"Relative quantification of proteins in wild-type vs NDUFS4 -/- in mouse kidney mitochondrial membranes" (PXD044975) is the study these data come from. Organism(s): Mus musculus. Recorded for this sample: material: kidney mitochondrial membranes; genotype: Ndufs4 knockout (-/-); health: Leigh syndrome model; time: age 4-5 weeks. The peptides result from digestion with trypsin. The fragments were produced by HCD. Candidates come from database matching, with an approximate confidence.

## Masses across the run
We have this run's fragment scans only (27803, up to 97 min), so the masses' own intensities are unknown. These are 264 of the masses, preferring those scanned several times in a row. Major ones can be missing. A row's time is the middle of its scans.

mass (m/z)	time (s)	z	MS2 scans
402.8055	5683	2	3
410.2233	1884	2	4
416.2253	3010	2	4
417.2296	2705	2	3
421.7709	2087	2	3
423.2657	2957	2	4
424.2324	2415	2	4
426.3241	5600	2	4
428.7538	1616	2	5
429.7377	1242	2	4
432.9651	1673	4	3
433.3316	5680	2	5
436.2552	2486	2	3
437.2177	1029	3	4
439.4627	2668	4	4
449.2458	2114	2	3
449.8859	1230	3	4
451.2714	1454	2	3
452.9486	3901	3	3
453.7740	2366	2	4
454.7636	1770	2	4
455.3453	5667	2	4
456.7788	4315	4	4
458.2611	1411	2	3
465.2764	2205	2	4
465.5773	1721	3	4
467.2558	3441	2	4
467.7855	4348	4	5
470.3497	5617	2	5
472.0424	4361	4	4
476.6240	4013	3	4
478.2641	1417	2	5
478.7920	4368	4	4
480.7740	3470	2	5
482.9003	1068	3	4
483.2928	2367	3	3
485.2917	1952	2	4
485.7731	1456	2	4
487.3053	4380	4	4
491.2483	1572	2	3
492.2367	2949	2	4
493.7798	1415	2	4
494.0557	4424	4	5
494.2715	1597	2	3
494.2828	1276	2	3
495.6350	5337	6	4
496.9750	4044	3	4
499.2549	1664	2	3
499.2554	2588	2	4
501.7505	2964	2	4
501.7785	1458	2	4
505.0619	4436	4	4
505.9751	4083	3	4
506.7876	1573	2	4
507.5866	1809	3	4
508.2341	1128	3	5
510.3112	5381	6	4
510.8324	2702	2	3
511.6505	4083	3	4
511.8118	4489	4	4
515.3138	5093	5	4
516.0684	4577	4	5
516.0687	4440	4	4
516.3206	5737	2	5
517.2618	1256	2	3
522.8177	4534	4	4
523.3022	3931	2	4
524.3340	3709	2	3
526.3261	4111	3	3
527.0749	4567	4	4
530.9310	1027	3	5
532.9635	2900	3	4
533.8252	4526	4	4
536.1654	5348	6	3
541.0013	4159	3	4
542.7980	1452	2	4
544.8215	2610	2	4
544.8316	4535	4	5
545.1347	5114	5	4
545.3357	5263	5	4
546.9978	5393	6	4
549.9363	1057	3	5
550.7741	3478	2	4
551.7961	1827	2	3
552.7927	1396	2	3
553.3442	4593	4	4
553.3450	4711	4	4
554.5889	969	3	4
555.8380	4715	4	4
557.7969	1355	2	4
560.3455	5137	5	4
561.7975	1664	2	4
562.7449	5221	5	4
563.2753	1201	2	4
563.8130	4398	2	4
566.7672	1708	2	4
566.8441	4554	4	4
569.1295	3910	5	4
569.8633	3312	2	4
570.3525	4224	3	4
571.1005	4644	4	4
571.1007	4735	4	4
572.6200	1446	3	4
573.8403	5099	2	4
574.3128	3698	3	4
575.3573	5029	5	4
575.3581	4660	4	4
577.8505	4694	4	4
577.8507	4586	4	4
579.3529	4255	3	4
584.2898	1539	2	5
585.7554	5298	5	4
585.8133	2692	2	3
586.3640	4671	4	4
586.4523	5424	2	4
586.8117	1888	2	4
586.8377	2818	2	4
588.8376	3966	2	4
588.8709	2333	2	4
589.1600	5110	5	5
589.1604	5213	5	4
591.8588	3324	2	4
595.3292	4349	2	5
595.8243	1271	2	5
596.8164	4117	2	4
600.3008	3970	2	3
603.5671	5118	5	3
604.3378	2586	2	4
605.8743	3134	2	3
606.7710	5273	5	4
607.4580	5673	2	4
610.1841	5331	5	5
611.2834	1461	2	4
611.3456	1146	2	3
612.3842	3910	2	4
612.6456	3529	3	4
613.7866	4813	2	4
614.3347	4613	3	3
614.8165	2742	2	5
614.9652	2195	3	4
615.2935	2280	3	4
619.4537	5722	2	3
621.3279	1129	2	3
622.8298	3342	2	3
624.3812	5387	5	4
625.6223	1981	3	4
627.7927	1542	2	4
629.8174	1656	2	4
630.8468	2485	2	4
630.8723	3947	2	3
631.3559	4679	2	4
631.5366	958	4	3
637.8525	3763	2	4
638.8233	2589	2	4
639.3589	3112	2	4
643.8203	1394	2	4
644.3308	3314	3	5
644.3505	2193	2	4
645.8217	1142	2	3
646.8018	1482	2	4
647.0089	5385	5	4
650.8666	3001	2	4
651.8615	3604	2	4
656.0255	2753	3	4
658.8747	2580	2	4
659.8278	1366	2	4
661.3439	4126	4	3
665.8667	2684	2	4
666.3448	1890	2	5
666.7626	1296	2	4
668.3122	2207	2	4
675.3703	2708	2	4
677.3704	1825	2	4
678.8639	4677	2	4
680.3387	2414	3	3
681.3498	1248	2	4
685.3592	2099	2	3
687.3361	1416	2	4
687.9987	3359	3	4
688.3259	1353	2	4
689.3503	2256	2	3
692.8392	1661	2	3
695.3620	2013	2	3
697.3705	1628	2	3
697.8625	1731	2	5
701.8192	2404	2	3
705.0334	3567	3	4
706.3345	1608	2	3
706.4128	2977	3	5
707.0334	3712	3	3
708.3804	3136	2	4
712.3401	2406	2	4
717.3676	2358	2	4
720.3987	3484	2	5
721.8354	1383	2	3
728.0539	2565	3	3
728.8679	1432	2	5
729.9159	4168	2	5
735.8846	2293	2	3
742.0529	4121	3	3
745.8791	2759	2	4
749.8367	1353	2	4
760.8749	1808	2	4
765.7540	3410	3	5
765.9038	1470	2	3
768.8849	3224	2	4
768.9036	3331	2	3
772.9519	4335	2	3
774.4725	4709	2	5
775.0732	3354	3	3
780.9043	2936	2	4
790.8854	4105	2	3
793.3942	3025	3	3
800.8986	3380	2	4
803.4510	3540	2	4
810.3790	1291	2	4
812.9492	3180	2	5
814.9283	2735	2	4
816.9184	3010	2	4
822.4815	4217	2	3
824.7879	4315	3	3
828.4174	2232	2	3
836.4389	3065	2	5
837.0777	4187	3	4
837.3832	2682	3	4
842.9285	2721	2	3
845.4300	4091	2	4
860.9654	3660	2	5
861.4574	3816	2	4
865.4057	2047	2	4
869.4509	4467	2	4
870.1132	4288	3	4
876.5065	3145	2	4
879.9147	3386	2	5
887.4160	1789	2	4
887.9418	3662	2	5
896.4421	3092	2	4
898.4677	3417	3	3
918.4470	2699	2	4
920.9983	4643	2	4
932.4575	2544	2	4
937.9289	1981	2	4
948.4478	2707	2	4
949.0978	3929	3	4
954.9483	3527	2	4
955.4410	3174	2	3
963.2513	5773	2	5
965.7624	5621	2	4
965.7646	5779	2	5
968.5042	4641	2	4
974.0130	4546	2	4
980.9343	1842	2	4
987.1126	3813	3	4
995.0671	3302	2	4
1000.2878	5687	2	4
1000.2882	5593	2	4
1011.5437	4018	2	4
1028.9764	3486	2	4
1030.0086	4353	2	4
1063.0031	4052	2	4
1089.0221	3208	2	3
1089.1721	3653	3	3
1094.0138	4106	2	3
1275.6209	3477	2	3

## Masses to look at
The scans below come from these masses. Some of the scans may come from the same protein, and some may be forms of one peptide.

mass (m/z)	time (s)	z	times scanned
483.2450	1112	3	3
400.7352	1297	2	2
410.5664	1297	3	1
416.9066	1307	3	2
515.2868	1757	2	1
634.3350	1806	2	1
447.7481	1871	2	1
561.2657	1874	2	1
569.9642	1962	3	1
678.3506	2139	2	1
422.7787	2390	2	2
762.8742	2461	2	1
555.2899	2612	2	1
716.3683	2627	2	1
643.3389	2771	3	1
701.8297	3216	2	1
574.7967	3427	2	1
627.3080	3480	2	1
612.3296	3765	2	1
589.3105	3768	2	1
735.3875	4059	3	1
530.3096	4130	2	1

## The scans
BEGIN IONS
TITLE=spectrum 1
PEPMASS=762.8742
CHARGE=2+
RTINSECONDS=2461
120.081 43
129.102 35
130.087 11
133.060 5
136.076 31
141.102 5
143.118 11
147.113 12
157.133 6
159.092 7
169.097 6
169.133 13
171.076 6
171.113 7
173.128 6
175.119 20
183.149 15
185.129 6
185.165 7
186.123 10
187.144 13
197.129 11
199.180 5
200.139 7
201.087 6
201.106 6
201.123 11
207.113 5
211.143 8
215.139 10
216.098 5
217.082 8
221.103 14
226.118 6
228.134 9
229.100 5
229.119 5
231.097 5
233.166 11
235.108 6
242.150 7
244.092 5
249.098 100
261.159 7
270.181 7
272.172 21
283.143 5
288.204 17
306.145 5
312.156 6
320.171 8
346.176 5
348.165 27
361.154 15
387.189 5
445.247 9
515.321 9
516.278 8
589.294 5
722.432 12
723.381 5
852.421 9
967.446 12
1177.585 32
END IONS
Proposed sequence: [-17.0265]-QHVPLDEYSANLR
ID confidence: 99%
Interpreted peaks: y1+ = 175.12; y2+ = 288.20; y6+ = 723.38; y7+ = 852.42; y8+ = 967.45; y10+ = 1177.59; y10++ = 589.29; b2+ = 249.10; b3+ = 348.17; a2+ = 221.10; a3+ = 320.17; immonium Y = 136.08

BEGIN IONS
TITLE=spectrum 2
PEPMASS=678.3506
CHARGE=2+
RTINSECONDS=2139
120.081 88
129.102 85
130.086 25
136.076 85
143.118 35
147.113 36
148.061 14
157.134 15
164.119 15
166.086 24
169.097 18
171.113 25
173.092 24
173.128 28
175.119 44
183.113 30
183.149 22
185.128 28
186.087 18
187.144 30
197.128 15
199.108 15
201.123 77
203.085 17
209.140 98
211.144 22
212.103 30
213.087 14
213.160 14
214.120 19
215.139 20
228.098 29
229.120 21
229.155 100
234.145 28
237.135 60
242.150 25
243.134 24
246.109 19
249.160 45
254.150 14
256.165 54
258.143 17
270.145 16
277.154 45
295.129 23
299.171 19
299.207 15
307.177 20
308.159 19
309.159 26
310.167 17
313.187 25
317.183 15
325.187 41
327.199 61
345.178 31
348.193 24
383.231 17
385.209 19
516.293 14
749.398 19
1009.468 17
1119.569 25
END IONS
Proposed sequence: HVGGIGIDMEISK
ID confidence: 70%
Interpreted peaks: y1+ = 147.11; y2+ = 234.15; y11+ = 1119.57; b2+ = 237.14; b8+ = 749.40; b10+ = 1009.47; y1-H2O+ = 129.10; y1-NH3+ = 130.09; a2+ = 209.14

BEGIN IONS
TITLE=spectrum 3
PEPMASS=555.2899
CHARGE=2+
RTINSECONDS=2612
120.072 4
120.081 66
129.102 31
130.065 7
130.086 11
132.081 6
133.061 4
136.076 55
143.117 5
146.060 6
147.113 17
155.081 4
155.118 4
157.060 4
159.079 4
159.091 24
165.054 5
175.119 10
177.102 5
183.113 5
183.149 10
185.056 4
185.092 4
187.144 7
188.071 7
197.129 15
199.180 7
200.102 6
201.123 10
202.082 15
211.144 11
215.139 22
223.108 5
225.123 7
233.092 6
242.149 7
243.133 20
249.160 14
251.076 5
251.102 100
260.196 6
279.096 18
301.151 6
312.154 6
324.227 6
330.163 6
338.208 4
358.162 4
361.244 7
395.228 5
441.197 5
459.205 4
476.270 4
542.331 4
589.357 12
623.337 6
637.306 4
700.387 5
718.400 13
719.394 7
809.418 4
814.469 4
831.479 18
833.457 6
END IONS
Proposed sequence: DYLELDTIK
ID confidence: 99%
Interpreted peaks: y1+ = 147.11; y2+ = 260.20; y3+ = 361.24; y4+ = 476.27; y5+ = 589.36; y6+ = 718.40; y7+ = 831.48; b2+ = 279.10; y1-H2O+ = 129.10; y1-NH3+ = 130.09; y6-H2O+ = 700.39; a2+ = 251.10; internal LDT-H2O = 312.15; internal LDT = 330.16; internal ELD = 358.16; internal ELDT = 459.21; immonium Y = 136.08

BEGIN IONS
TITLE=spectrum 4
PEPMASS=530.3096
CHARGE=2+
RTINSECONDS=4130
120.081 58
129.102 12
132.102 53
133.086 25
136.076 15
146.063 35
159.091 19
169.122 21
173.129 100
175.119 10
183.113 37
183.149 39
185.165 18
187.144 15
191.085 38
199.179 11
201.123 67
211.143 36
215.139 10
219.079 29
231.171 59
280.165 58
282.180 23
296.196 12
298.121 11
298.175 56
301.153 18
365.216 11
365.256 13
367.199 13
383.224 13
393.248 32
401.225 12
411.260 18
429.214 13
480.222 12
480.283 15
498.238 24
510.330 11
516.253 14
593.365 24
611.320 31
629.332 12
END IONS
Proposed sequence: MSPLSIVTVL
ID confidence: 99%
Interpreted peaks: y1+ = 132.10; y2+ = 231.17; b2+ = 219.08; b4+ = 429.21; b5+ = 516.25; b6+ = 629.33; b3-H2O+ = 298.12; b5-H2O+ = 498.24; b6-H2O+ = 611.32; a2+ = 191.09; internal SPL-H2O = 280.17; internal SPL = 298.18; internal PLSI = 411.26; internal PLSIV = 510.33

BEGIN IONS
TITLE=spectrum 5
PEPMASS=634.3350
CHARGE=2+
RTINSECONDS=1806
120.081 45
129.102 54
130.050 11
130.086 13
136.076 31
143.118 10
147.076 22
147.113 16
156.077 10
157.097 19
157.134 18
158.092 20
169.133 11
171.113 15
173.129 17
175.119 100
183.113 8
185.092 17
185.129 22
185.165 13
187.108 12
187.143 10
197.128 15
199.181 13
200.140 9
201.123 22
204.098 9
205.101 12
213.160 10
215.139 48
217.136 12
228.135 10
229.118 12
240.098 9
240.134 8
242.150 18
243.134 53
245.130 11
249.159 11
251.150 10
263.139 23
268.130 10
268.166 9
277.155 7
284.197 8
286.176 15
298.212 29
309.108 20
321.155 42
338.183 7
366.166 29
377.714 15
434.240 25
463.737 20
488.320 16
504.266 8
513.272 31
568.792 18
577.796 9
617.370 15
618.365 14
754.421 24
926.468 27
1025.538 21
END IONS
Proposed sequence: IEVGDHESLLR
ID confidence: 99%
Interpreted peaks: y1+ = 175.12; y4+ = 488.32; y6+ = 754.42; y6++ = 377.71; y8+ = 926.47; y8++ = 463.74; y9+ = 1025.54; y9++ = 513.27; y10++ = 577.80; b2+ = 243.13; y1-NH3+ = 158.09; y9-H2O++ = 504.27; y10-H2O++ = 568.79; a2+ = 215.14

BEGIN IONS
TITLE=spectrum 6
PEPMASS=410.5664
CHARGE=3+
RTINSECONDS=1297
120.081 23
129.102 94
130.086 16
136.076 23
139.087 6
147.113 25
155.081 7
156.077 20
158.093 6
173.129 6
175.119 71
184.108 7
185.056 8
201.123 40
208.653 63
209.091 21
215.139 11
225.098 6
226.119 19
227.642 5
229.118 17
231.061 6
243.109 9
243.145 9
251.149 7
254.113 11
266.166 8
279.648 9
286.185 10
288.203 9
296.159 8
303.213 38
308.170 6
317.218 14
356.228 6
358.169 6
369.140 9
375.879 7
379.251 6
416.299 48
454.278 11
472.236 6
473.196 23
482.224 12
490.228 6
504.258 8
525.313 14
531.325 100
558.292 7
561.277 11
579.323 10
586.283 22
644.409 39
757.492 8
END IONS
Proposed sequence: NKDDIIDLKR
ID confidence: 98%
Interpreted peaks: y1+ = 175.12; y2+ = 303.21; y3+ = 416.30; y3++ = 208.65; y4+ = 531.33; y4++ = 266.17; y5+ = 644.41; y6+ = 757.49; y6++ = 379.25; b2+ = 243.15; b3+ = 358.17; b4+ = 473.20; b5+ = 586.28; y1-NH3+ = 158.09; y2-NH3+ = 286.19; b2-NH3+ = 226.12; internal DI-CO = 201.12; internal DI = 229.12; internal DD = 231.06; internal KDDI = 472.24

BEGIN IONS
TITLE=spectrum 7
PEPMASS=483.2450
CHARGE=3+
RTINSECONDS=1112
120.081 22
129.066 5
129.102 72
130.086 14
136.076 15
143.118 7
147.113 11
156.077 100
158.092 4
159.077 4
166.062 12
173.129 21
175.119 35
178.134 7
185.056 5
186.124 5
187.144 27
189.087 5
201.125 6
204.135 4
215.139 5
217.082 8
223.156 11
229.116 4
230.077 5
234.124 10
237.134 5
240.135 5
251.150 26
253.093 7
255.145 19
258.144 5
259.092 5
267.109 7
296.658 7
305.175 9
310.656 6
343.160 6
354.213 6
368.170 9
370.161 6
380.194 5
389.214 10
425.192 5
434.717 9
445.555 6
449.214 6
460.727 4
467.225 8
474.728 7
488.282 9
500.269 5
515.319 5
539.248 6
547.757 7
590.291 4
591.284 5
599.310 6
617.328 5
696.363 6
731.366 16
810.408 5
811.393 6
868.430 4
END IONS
Proposed sequence: LHESIHNEVVDR
ID confidence: 90%
Interpreted peaks: y1+ = 175.12; y3+ = 389.21; y4+ = 488.28; y5+ = 617.33; y6+ = 731.37; y7+ = 868.43; y7++ = 434.72; y11+++ = 445.56; b2+ = 251.15; b3+ = 380.19; b4+ = 467.23; y1-NH3+ = 158.09; y5-H2O+ = 599.31; y10-H2O++ = 590.29; b4-H2O+ = 449.21; a2+ = 223.16; internal NEV = 343.16

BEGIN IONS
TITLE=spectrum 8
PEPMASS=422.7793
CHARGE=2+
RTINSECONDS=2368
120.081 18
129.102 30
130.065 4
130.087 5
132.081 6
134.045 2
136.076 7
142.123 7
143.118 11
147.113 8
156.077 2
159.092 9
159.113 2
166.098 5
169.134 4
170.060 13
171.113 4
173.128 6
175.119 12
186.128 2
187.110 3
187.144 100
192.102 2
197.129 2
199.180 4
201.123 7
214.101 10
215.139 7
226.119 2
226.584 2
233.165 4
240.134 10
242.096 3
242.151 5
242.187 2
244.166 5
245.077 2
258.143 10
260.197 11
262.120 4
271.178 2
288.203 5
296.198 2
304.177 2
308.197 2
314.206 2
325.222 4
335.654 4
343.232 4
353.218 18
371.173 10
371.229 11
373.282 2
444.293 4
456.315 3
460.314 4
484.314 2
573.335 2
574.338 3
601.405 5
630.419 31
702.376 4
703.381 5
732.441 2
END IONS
Proposed sequence: TIGISLIK
ID confidence: 99%
Interpreted peaks: y1+ = 147.11; y2+ = 260.20; y3+ = 373.28; y4+ = 460.31; y6+ = 630.42; b2+ = 215.14; y1-H2O+ = 129.10; y1-NH3+ = 130.09; y2-H2O+ = 242.19; b2-H2O+ = 197.13; a2+ = 187.14; a3+ = 244.17; internal GIS-H2O = 240.13; internal GIS = 258.14; internal ISL-H2O = 296.20; internal ISL = 314.21; internal IGIS = 371.23

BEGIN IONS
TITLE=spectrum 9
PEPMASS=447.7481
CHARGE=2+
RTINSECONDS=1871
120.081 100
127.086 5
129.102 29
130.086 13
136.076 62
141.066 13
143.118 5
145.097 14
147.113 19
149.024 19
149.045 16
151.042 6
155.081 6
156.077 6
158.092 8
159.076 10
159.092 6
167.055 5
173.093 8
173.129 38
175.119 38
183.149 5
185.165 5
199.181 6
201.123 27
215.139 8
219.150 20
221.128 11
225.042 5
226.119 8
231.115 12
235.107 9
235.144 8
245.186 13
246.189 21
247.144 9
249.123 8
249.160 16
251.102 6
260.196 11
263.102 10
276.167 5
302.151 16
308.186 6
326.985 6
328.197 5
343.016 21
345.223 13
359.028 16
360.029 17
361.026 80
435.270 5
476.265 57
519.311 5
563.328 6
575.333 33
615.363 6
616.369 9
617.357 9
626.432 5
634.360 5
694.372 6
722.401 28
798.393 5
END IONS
Proposed sequence: ATFVMVAR
ID confidence: 99%
Interpreted peaks: y1+ = 175.12; y3+ = 345.22; y4+ = 476.27; y5+ = 575.33; y6+ = 722.40; b2+ = 173.09; y1-NH3+ = 158.09; y3-NH3+ = 328.20; b2-H2O+ = 155.08; b3-H2O+ = 302.15; a2+ = 145.10; immonium F = 120.08

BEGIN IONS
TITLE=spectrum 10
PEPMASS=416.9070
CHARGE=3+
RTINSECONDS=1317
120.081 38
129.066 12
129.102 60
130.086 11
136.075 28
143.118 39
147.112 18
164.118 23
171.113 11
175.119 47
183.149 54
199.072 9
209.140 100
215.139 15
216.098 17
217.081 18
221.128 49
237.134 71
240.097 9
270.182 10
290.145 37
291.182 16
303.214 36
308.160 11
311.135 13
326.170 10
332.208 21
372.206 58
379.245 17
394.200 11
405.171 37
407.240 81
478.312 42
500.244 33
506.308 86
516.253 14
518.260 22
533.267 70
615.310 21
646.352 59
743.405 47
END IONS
Proposed sequence: HVLGVPLDDRK
ID confidence: 99%
Interpreted peaks: y1+ = 147.11; y2+ = 303.21; y4+ = 533.27; y5+ = 646.35; y6+ = 743.41; y6++ = 372.21; b2+ = 237.13; b4+ = 407.24; b5+ = 506.31; y1-H2O+ = 129.10; y1-NH3+ = 130.09; b3-H2O+ = 332.21; a2+ = 209.14; a4+ = 379.25; a5+ = 478.31; internal LG-CO = 143.12; internal LG = 171.11; internal VLG = 270.18; internal PLD = 326.17; internal LDDR = 500.24

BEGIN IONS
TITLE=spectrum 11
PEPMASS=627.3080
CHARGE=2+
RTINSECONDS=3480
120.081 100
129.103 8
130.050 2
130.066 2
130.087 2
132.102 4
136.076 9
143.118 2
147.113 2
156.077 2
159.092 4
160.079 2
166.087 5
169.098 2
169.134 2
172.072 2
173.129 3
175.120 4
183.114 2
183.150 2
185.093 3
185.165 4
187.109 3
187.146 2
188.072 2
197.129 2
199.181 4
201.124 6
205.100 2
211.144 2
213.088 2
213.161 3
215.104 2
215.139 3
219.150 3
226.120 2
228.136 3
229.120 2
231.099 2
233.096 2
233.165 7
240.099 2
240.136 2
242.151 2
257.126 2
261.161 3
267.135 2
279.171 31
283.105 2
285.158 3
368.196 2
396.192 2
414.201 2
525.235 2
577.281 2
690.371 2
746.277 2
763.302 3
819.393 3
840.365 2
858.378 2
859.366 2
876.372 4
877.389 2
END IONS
Proposed sequence: MTTEEGNLVFL
ID confidence: 99%
Interpreted peaks: y1+ = 132.10; y2+ = 279.17; b2+ = 233.10; b7+ = 763.30; b8+ = 876.37; y2-H2O+ = 261.16; b8-H2O+ = 858.38; a2+ = 205.10; internal GN = 172.07; internal LV-CO = 185.17; internal TE-H2O = 213.09; internal LV = 213.16; internal NL = 228.14; internal TE = 231.10; internal GNL = 285.16; internal EGNL = 414.20; immonium F = 120.08

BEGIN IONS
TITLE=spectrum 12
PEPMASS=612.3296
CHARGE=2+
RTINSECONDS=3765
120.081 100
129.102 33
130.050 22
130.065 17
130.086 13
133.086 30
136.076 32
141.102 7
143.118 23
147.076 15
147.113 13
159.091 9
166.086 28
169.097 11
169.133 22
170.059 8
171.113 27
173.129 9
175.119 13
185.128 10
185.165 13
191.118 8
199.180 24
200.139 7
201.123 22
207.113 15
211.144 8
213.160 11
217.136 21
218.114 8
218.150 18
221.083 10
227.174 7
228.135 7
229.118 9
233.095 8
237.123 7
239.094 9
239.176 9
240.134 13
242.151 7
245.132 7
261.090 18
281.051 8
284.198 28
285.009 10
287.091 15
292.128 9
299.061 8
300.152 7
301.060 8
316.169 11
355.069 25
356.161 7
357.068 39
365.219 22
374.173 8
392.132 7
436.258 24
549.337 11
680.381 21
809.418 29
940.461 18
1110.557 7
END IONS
Proposed sequence: LGLMEMIAFAK
ID confidence: 99%
Interpreted peaks: y1+ = 147.11; y2+ = 218.15; y3+ = 365.22; y4+ = 436.26; y5+ = 549.34; y6+ = 680.38; y7+ = 809.42; y8+ = 940.46; y10+ = 1110.56; b2+ = 171.11; b3+ = 284.20; y1-H2O+ = 129.10; y1-NH3+ = 130.09; y2-H2O+ = 200.14; y2-NH3+ = 201.12; a2+ = 143.12; internal MIA = 316.17; internal LME-H2O = 356.16; internal LME = 374.17; internal MEM = 392.13; immonium F = 120.08

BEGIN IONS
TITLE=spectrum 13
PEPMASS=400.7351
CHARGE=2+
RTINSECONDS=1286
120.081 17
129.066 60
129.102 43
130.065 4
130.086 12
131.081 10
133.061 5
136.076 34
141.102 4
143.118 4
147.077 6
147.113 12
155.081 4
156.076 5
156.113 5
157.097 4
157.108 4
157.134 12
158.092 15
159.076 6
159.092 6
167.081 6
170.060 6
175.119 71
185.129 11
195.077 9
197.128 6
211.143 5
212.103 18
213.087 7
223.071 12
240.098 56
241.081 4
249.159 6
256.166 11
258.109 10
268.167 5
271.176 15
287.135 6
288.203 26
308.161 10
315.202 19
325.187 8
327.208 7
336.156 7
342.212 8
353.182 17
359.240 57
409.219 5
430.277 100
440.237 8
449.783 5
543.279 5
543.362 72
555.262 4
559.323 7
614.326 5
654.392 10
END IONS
Proposed sequence: EQLAALR
ID confidence: 85%
Interpreted peaks: y1+ = 175.12; y2+ = 288.20; y3+ = 359.24; y4+ = 430.28; y5+ = 543.36; b2+ = 258.11; y1-H2O+ = 157.11; y1-NH3+ = 158.09; y2-NH3+ = 271.18; y3-NH3+ = 342.21; y6-NH3+ = 654.39; b2-H2O+ = 240.10; b2-NH3+ = 241.08; b3-H2O+ = 353.18; internal LA-CO = 157.13; internal LA = 185.13; internal LAA = 256.17

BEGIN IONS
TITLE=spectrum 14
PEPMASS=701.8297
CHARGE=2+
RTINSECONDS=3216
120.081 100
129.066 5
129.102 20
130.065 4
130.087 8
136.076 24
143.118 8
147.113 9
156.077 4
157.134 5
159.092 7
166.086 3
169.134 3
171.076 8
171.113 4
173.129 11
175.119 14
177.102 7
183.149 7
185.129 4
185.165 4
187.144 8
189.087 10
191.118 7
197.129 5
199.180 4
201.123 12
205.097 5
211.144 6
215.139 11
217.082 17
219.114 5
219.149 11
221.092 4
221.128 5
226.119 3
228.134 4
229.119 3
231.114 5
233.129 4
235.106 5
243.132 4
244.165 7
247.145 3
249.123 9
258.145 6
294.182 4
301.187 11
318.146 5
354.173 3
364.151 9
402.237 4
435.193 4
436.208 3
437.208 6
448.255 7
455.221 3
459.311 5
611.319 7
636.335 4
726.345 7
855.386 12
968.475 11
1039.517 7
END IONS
Proposed sequence: TDFALEDYFGPK
ID confidence: 99%
Interpreted peaks: y1+ = 147.11; y2+ = 244.17; y3+ = 301.19; y4+ = 448.26; y5+ = 611.32; y6+ = 726.35; y7+ = 855.39; y8+ = 968.48; y9+ = 1039.52; b2+ = 217.08; b3+ = 364.15; b4+ = 435.19; y1-H2O+ = 129.10; y1-NH3+ = 130.09; a2+ = 189.09; internal AL-CO = 157.13; internal FG-CO = 177.10; internal AL = 185.13; internal FA-CO = 191.12; internal FG = 205.10; internal LE-CO = 215.14; internal FA = 219.11; internal LE = 243.13; immonium F = 120.08; immonium Y = 136.08

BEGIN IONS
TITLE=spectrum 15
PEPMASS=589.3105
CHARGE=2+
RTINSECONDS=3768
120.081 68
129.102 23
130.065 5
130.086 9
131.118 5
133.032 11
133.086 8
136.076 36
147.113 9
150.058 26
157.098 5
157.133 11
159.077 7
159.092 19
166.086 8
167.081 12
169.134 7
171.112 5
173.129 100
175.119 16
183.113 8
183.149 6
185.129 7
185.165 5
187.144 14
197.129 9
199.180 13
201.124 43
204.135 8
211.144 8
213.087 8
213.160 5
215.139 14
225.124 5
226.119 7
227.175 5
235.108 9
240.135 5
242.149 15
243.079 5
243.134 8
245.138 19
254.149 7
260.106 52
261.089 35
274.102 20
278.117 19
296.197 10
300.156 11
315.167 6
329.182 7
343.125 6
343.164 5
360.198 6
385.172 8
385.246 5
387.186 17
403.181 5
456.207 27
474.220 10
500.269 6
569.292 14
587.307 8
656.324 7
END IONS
Proposed sequence: SLSDALISLQM
ID confidence: 99%
Interpreted peaks: y1+ = 150.06; y2+ = 278.12; b2+ = 201.12; b4+ = 403.18; b5+ = 474.22; b6+ = 587.31; y2-H2O+ = 260.11; y2-NH3+ = 261.09; b2-H2O+ = 183.11; b4-H2O+ = 385.17; b5-H2O+ = 456.21; b6-H2O+ = 569.29; a2+ = 173.13; internal SDA = 274.10; internal DAL = 300.16; internal SLQ = 329.18; internal ALIS = 385.25; internal LSDA = 387.19

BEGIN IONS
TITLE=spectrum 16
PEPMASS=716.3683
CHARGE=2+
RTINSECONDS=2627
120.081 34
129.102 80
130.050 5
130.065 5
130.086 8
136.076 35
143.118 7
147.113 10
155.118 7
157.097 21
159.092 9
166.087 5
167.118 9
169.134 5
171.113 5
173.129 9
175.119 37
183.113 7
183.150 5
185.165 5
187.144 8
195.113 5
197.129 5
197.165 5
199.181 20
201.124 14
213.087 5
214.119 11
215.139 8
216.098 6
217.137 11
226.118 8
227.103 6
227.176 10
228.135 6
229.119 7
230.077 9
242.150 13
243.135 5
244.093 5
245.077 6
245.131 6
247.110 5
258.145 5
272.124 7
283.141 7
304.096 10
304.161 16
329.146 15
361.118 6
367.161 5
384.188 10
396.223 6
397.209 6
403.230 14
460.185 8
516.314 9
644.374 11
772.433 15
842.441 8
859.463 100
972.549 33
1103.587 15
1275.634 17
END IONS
Proposed sequence: GVGDMISQQLVER
ID confidence: 99%
Interpreted peaks: y1+ = 175.12; y2+ = 304.16; y3+ = 403.23; y4+ = 516.31; y5+ = 644.37; y6+ = 772.43; y7+ = 859.46; y8+ = 972.55; y9+ = 1103.59; y11+ = 1275.63; b2+ = 157.10; b3+ = 214.12; b4+ = 329.15; b5+ = 460.19; y7-NH3+ = 842.44; a2+ = 129.10; internal IS-CO = 173.13; internal IS-H2O = 183.11; internal IS = 201.12; internal SQ = 216.10; internal MI-CO = 217.14; internal VE = 229.12; internal QL = 242.15; internal MI = 245.13; internal VGD = 272.12; internal GDM = 304.10

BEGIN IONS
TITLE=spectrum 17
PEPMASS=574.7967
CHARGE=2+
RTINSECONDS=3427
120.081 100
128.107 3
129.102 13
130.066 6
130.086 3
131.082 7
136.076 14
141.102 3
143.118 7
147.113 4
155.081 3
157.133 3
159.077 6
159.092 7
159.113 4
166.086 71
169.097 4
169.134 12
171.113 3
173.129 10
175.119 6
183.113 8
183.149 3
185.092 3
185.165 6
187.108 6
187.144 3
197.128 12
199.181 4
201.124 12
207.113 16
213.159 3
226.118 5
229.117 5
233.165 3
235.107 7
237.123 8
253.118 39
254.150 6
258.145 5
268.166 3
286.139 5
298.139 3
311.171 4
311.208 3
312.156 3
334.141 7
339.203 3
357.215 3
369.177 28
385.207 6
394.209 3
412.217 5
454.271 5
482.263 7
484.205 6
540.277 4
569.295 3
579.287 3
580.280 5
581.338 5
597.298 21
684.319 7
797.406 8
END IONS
Proposed sequence: VTDPVGDIVSF
ID confidence: 99%
Interpreted peaks: y1+ = 166.09; y2+ = 253.12; b2+ = 201.12; b6+ = 569.30; b7+ = 684.32; b8+ = 797.41; y2-H2O+ = 235.11; b2-H2O+ = 183.11; b3-H2O+ = 298.14; a2+ = 173.13; internal VS-CO = 159.11; internal VS-H2O = 169.10; internal PV-CO = 169.13; internal IV-CO = 185.17; internal VS = 187.11; internal PV = 197.13; internal IV = 213.16; internal DI = 229.12; internal PVG = 254.15; internal GDI = 286.14; internal DPV = 312.16; internal DPVG = 369.18; internal VGDI = 385.21; internal PVGDI = 482.26; immonium F = 120.08

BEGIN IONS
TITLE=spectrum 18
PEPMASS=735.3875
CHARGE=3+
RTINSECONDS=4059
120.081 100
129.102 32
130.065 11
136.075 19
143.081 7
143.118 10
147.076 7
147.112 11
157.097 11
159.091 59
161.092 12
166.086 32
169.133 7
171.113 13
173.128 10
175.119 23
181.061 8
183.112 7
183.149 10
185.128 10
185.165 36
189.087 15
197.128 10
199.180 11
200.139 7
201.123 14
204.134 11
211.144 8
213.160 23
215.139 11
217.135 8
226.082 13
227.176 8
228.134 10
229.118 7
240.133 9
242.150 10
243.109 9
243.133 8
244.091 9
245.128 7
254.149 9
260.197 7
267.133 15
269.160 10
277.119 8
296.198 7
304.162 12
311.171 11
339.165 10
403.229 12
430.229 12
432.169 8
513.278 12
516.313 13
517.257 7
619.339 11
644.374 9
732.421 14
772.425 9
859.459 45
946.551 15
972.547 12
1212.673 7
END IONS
Against scan 16, this peptide measures about 772.42 Da heavier. Recurring here: scan 16's y1+, y2+, y3+, y4+, y5+, y6+, y7+ and y8+.
Proposed sequence: VLTAGSLMGVGDMISQQLVER
ID confidence: 90%
Interpreted peaks: y1+ = 175.12; y2+ = 304.16; y3+ = 403.23; y4+ = 516.31; y5+ = 644.37; y6+ = 772.43; y7+ = 859.46; y7++ = 430.23; y8+ = 972.55; b2+ = 213.16; b3-H2O+ = 296.20; a2+ = 185.17

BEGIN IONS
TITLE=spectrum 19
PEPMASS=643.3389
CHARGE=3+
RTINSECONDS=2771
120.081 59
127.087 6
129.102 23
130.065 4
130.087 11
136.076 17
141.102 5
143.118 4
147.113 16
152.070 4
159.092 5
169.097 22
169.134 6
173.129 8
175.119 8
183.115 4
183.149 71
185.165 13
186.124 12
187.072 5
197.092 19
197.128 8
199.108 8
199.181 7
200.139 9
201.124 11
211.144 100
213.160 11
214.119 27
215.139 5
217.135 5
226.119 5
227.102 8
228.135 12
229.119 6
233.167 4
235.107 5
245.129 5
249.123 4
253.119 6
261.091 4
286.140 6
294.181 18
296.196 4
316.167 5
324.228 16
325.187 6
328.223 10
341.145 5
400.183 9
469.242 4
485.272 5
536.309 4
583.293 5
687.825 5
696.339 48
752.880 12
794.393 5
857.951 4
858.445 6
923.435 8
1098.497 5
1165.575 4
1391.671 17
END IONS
Proposed sequence: VNPLIPENKEEEELFK
ID confidence: 99%
Interpreted peaks: y1+ = 147.11; y2+ = 294.18; y4+ = 536.31; y6+ = 794.39; y7+ = 923.44; y9+ = 1165.58; y9++ = 583.29; y11+ = 1391.67; y11++ = 696.34; y12++ = 752.88; y14++ = 857.95; b2+ = 214.12; y1-H2O+ = 129.10; y1-NH3+ = 130.09; y11-NH3++ = 687.83; b2-NH3+ = 197.09; a2+ = 186.12; internal PLI = 324.23; internal NPL = 325.19; internal PEN = 341.15; internal PENK = 469.24; immonium F = 120.08; y14++ isotope = 858.45

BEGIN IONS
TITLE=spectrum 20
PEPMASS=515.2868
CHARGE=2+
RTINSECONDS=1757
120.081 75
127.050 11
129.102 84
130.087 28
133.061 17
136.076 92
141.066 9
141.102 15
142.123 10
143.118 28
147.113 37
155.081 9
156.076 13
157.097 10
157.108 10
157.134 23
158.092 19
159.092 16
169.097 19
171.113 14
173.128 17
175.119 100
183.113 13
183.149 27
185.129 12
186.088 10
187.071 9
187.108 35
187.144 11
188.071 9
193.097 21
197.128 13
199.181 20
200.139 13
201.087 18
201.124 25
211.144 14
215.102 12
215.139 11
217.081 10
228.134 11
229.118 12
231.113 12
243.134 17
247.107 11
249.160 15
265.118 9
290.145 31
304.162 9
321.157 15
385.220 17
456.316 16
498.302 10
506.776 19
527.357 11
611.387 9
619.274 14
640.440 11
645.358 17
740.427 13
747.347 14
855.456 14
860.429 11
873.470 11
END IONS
Proposed sequence: RLDLLEDR
ID confidence: 99%
Interpreted peaks: y1+ = 175.12; y2+ = 290.15; y5+ = 645.36; y7+ = 873.47; b3+ = 385.22; b4+ = 498.30; b5+ = 611.39; b6+ = 740.43; b7+ = 855.46; y1-H2O+ = 157.11; y1-NH3+ = 158.09; precursor-NH3++ = 506.78

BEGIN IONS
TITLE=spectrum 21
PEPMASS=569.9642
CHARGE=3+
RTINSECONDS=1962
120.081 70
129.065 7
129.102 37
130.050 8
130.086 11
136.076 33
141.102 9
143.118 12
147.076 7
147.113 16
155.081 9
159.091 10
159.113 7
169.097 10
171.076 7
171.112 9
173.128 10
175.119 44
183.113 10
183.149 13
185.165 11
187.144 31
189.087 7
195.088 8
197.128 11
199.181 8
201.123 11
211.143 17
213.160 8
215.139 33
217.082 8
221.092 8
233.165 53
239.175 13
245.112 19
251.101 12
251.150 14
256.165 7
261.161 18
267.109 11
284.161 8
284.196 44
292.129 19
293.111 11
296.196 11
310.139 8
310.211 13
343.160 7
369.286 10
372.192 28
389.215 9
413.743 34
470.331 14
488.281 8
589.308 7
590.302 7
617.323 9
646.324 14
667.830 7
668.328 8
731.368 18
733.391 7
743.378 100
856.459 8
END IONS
Relative to scan 7, this peptide measures about 260.16 Da heavier. Recurring here: scan 7's y1+, y3+, y4+, y5+ and y6+.
Proposed sequence: LFLHESIHNEVVDR
ID confidence: 99%
Interpreted peaks: y1+ = 175.12; y3+ = 389.22; y4+ = 488.28; y5+ = 617.32; y6+ = 731.37; y11++ = 667.83; b2+ = 261.16; y3-NH3+ = 372.19; y10-H2O++ = 590.30; a2+ = 233.17; internal NEV = 343.16; immonium F = 120.08; y11++ isotope = 668.33

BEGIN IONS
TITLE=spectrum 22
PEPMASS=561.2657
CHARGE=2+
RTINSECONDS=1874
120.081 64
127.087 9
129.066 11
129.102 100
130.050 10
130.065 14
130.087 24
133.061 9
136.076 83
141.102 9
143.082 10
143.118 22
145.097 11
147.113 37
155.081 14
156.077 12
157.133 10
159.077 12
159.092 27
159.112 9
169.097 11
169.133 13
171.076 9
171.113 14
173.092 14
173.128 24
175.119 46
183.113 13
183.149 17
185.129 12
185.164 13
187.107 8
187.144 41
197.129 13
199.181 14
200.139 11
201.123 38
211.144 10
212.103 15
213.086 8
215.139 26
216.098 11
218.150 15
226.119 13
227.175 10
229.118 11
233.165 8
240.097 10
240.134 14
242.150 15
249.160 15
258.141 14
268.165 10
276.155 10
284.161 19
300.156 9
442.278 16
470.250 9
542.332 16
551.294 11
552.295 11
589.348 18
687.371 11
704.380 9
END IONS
Proposed sequence: GDSSADFPLGR
ID confidence: 60%
Interpreted peaks: y1+ = 175.12; y4+ = 442.28; y5+ = 589.35; y6+ = 704.38; immonium F = 120.08

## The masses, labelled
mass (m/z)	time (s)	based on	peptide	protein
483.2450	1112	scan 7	LHESIHNEVVDR	Aldh7a1
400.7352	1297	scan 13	EQLAALR	-
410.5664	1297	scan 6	NKDDIIDLKR	Cubn
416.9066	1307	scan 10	HVLGVPLDDRK	Slc2a2
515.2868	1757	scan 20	RLDLLEDR	Ganab
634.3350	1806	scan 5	IEVGDHESLLR	Cubn
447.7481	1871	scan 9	ATFVMVAR	Acot9
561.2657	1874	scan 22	GDSSADFPLGR (uncertain)	Cubn, if the peptide is right
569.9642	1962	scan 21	LFLHESIHNEVVDR	Aldh7a1
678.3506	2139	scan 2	HVGGIGIDMEISK (uncertain)	Dld, if the peptide is right
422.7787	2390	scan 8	TIGISLIK	Gpd1
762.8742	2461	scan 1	[-17.0265]-QHVPLDEYSANLR	Iah1
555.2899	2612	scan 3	DYLELDTIK	Hsp90b1
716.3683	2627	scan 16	GVGDMISQQLVER	Mpv17
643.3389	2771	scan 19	VNPLIPENKEEEELFK	Acot9
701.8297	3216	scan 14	TDFALEDYFGPK	Cubn
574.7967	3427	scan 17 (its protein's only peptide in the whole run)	VTDPVGDIVSF	Faf2 (rests on one peptide)
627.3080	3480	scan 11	MTTEEGNLVFL	Cubn
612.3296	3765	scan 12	LGLMEMIAFAK	Gpd1 (or a close relative)
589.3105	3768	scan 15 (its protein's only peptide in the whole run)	SLSDALISLQM	Nckap1 (rests on one peptide)
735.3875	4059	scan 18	VLTAGSLMGVGDMISQQLVER	Mpv17
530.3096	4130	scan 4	MSPLSIVTVL	Acot9

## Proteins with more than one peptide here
- Scans 4, 9 and 19: 3 peptides of Acyl-coenzyme A thioesterase 9, mitochondrial (Acot9, Q9R0X4). These scans cover residues 138-147, 199-206 and 216-231 of its 439 residues.
- Scans 5, 6, 11 and 14: 4 peptides of Cubilin (Cubn, Q9JLB4). These scans cover residues 41-51, 85-94, 766-776 and 1091-1102 of its 3623 residues. Scan 22 may belong here too.
- Scans 7 and 21: 2 peptides of Alpha-aminoadipic semialdehyde dehydrogenase (Aldh7a1, Q9DBF1). These scans cover residues 336-349 of its 539 residues.
- Scans 8 and 12: 2 peptides of Glycerol-3-phosphate dehydrogenase [NAD(+)], cytoplasmic (Gpd1, P13707). These scans cover residues 113-120 and 230-240 of its 349 residues. 1 of the peptides could also come from a close relative.
- Scans 16 and 18: 2 peptides of Mitochondrial inner membrane protein Mpv17 (Mpv17, P19258). These scans cover residues 20-40 of its 176 residues.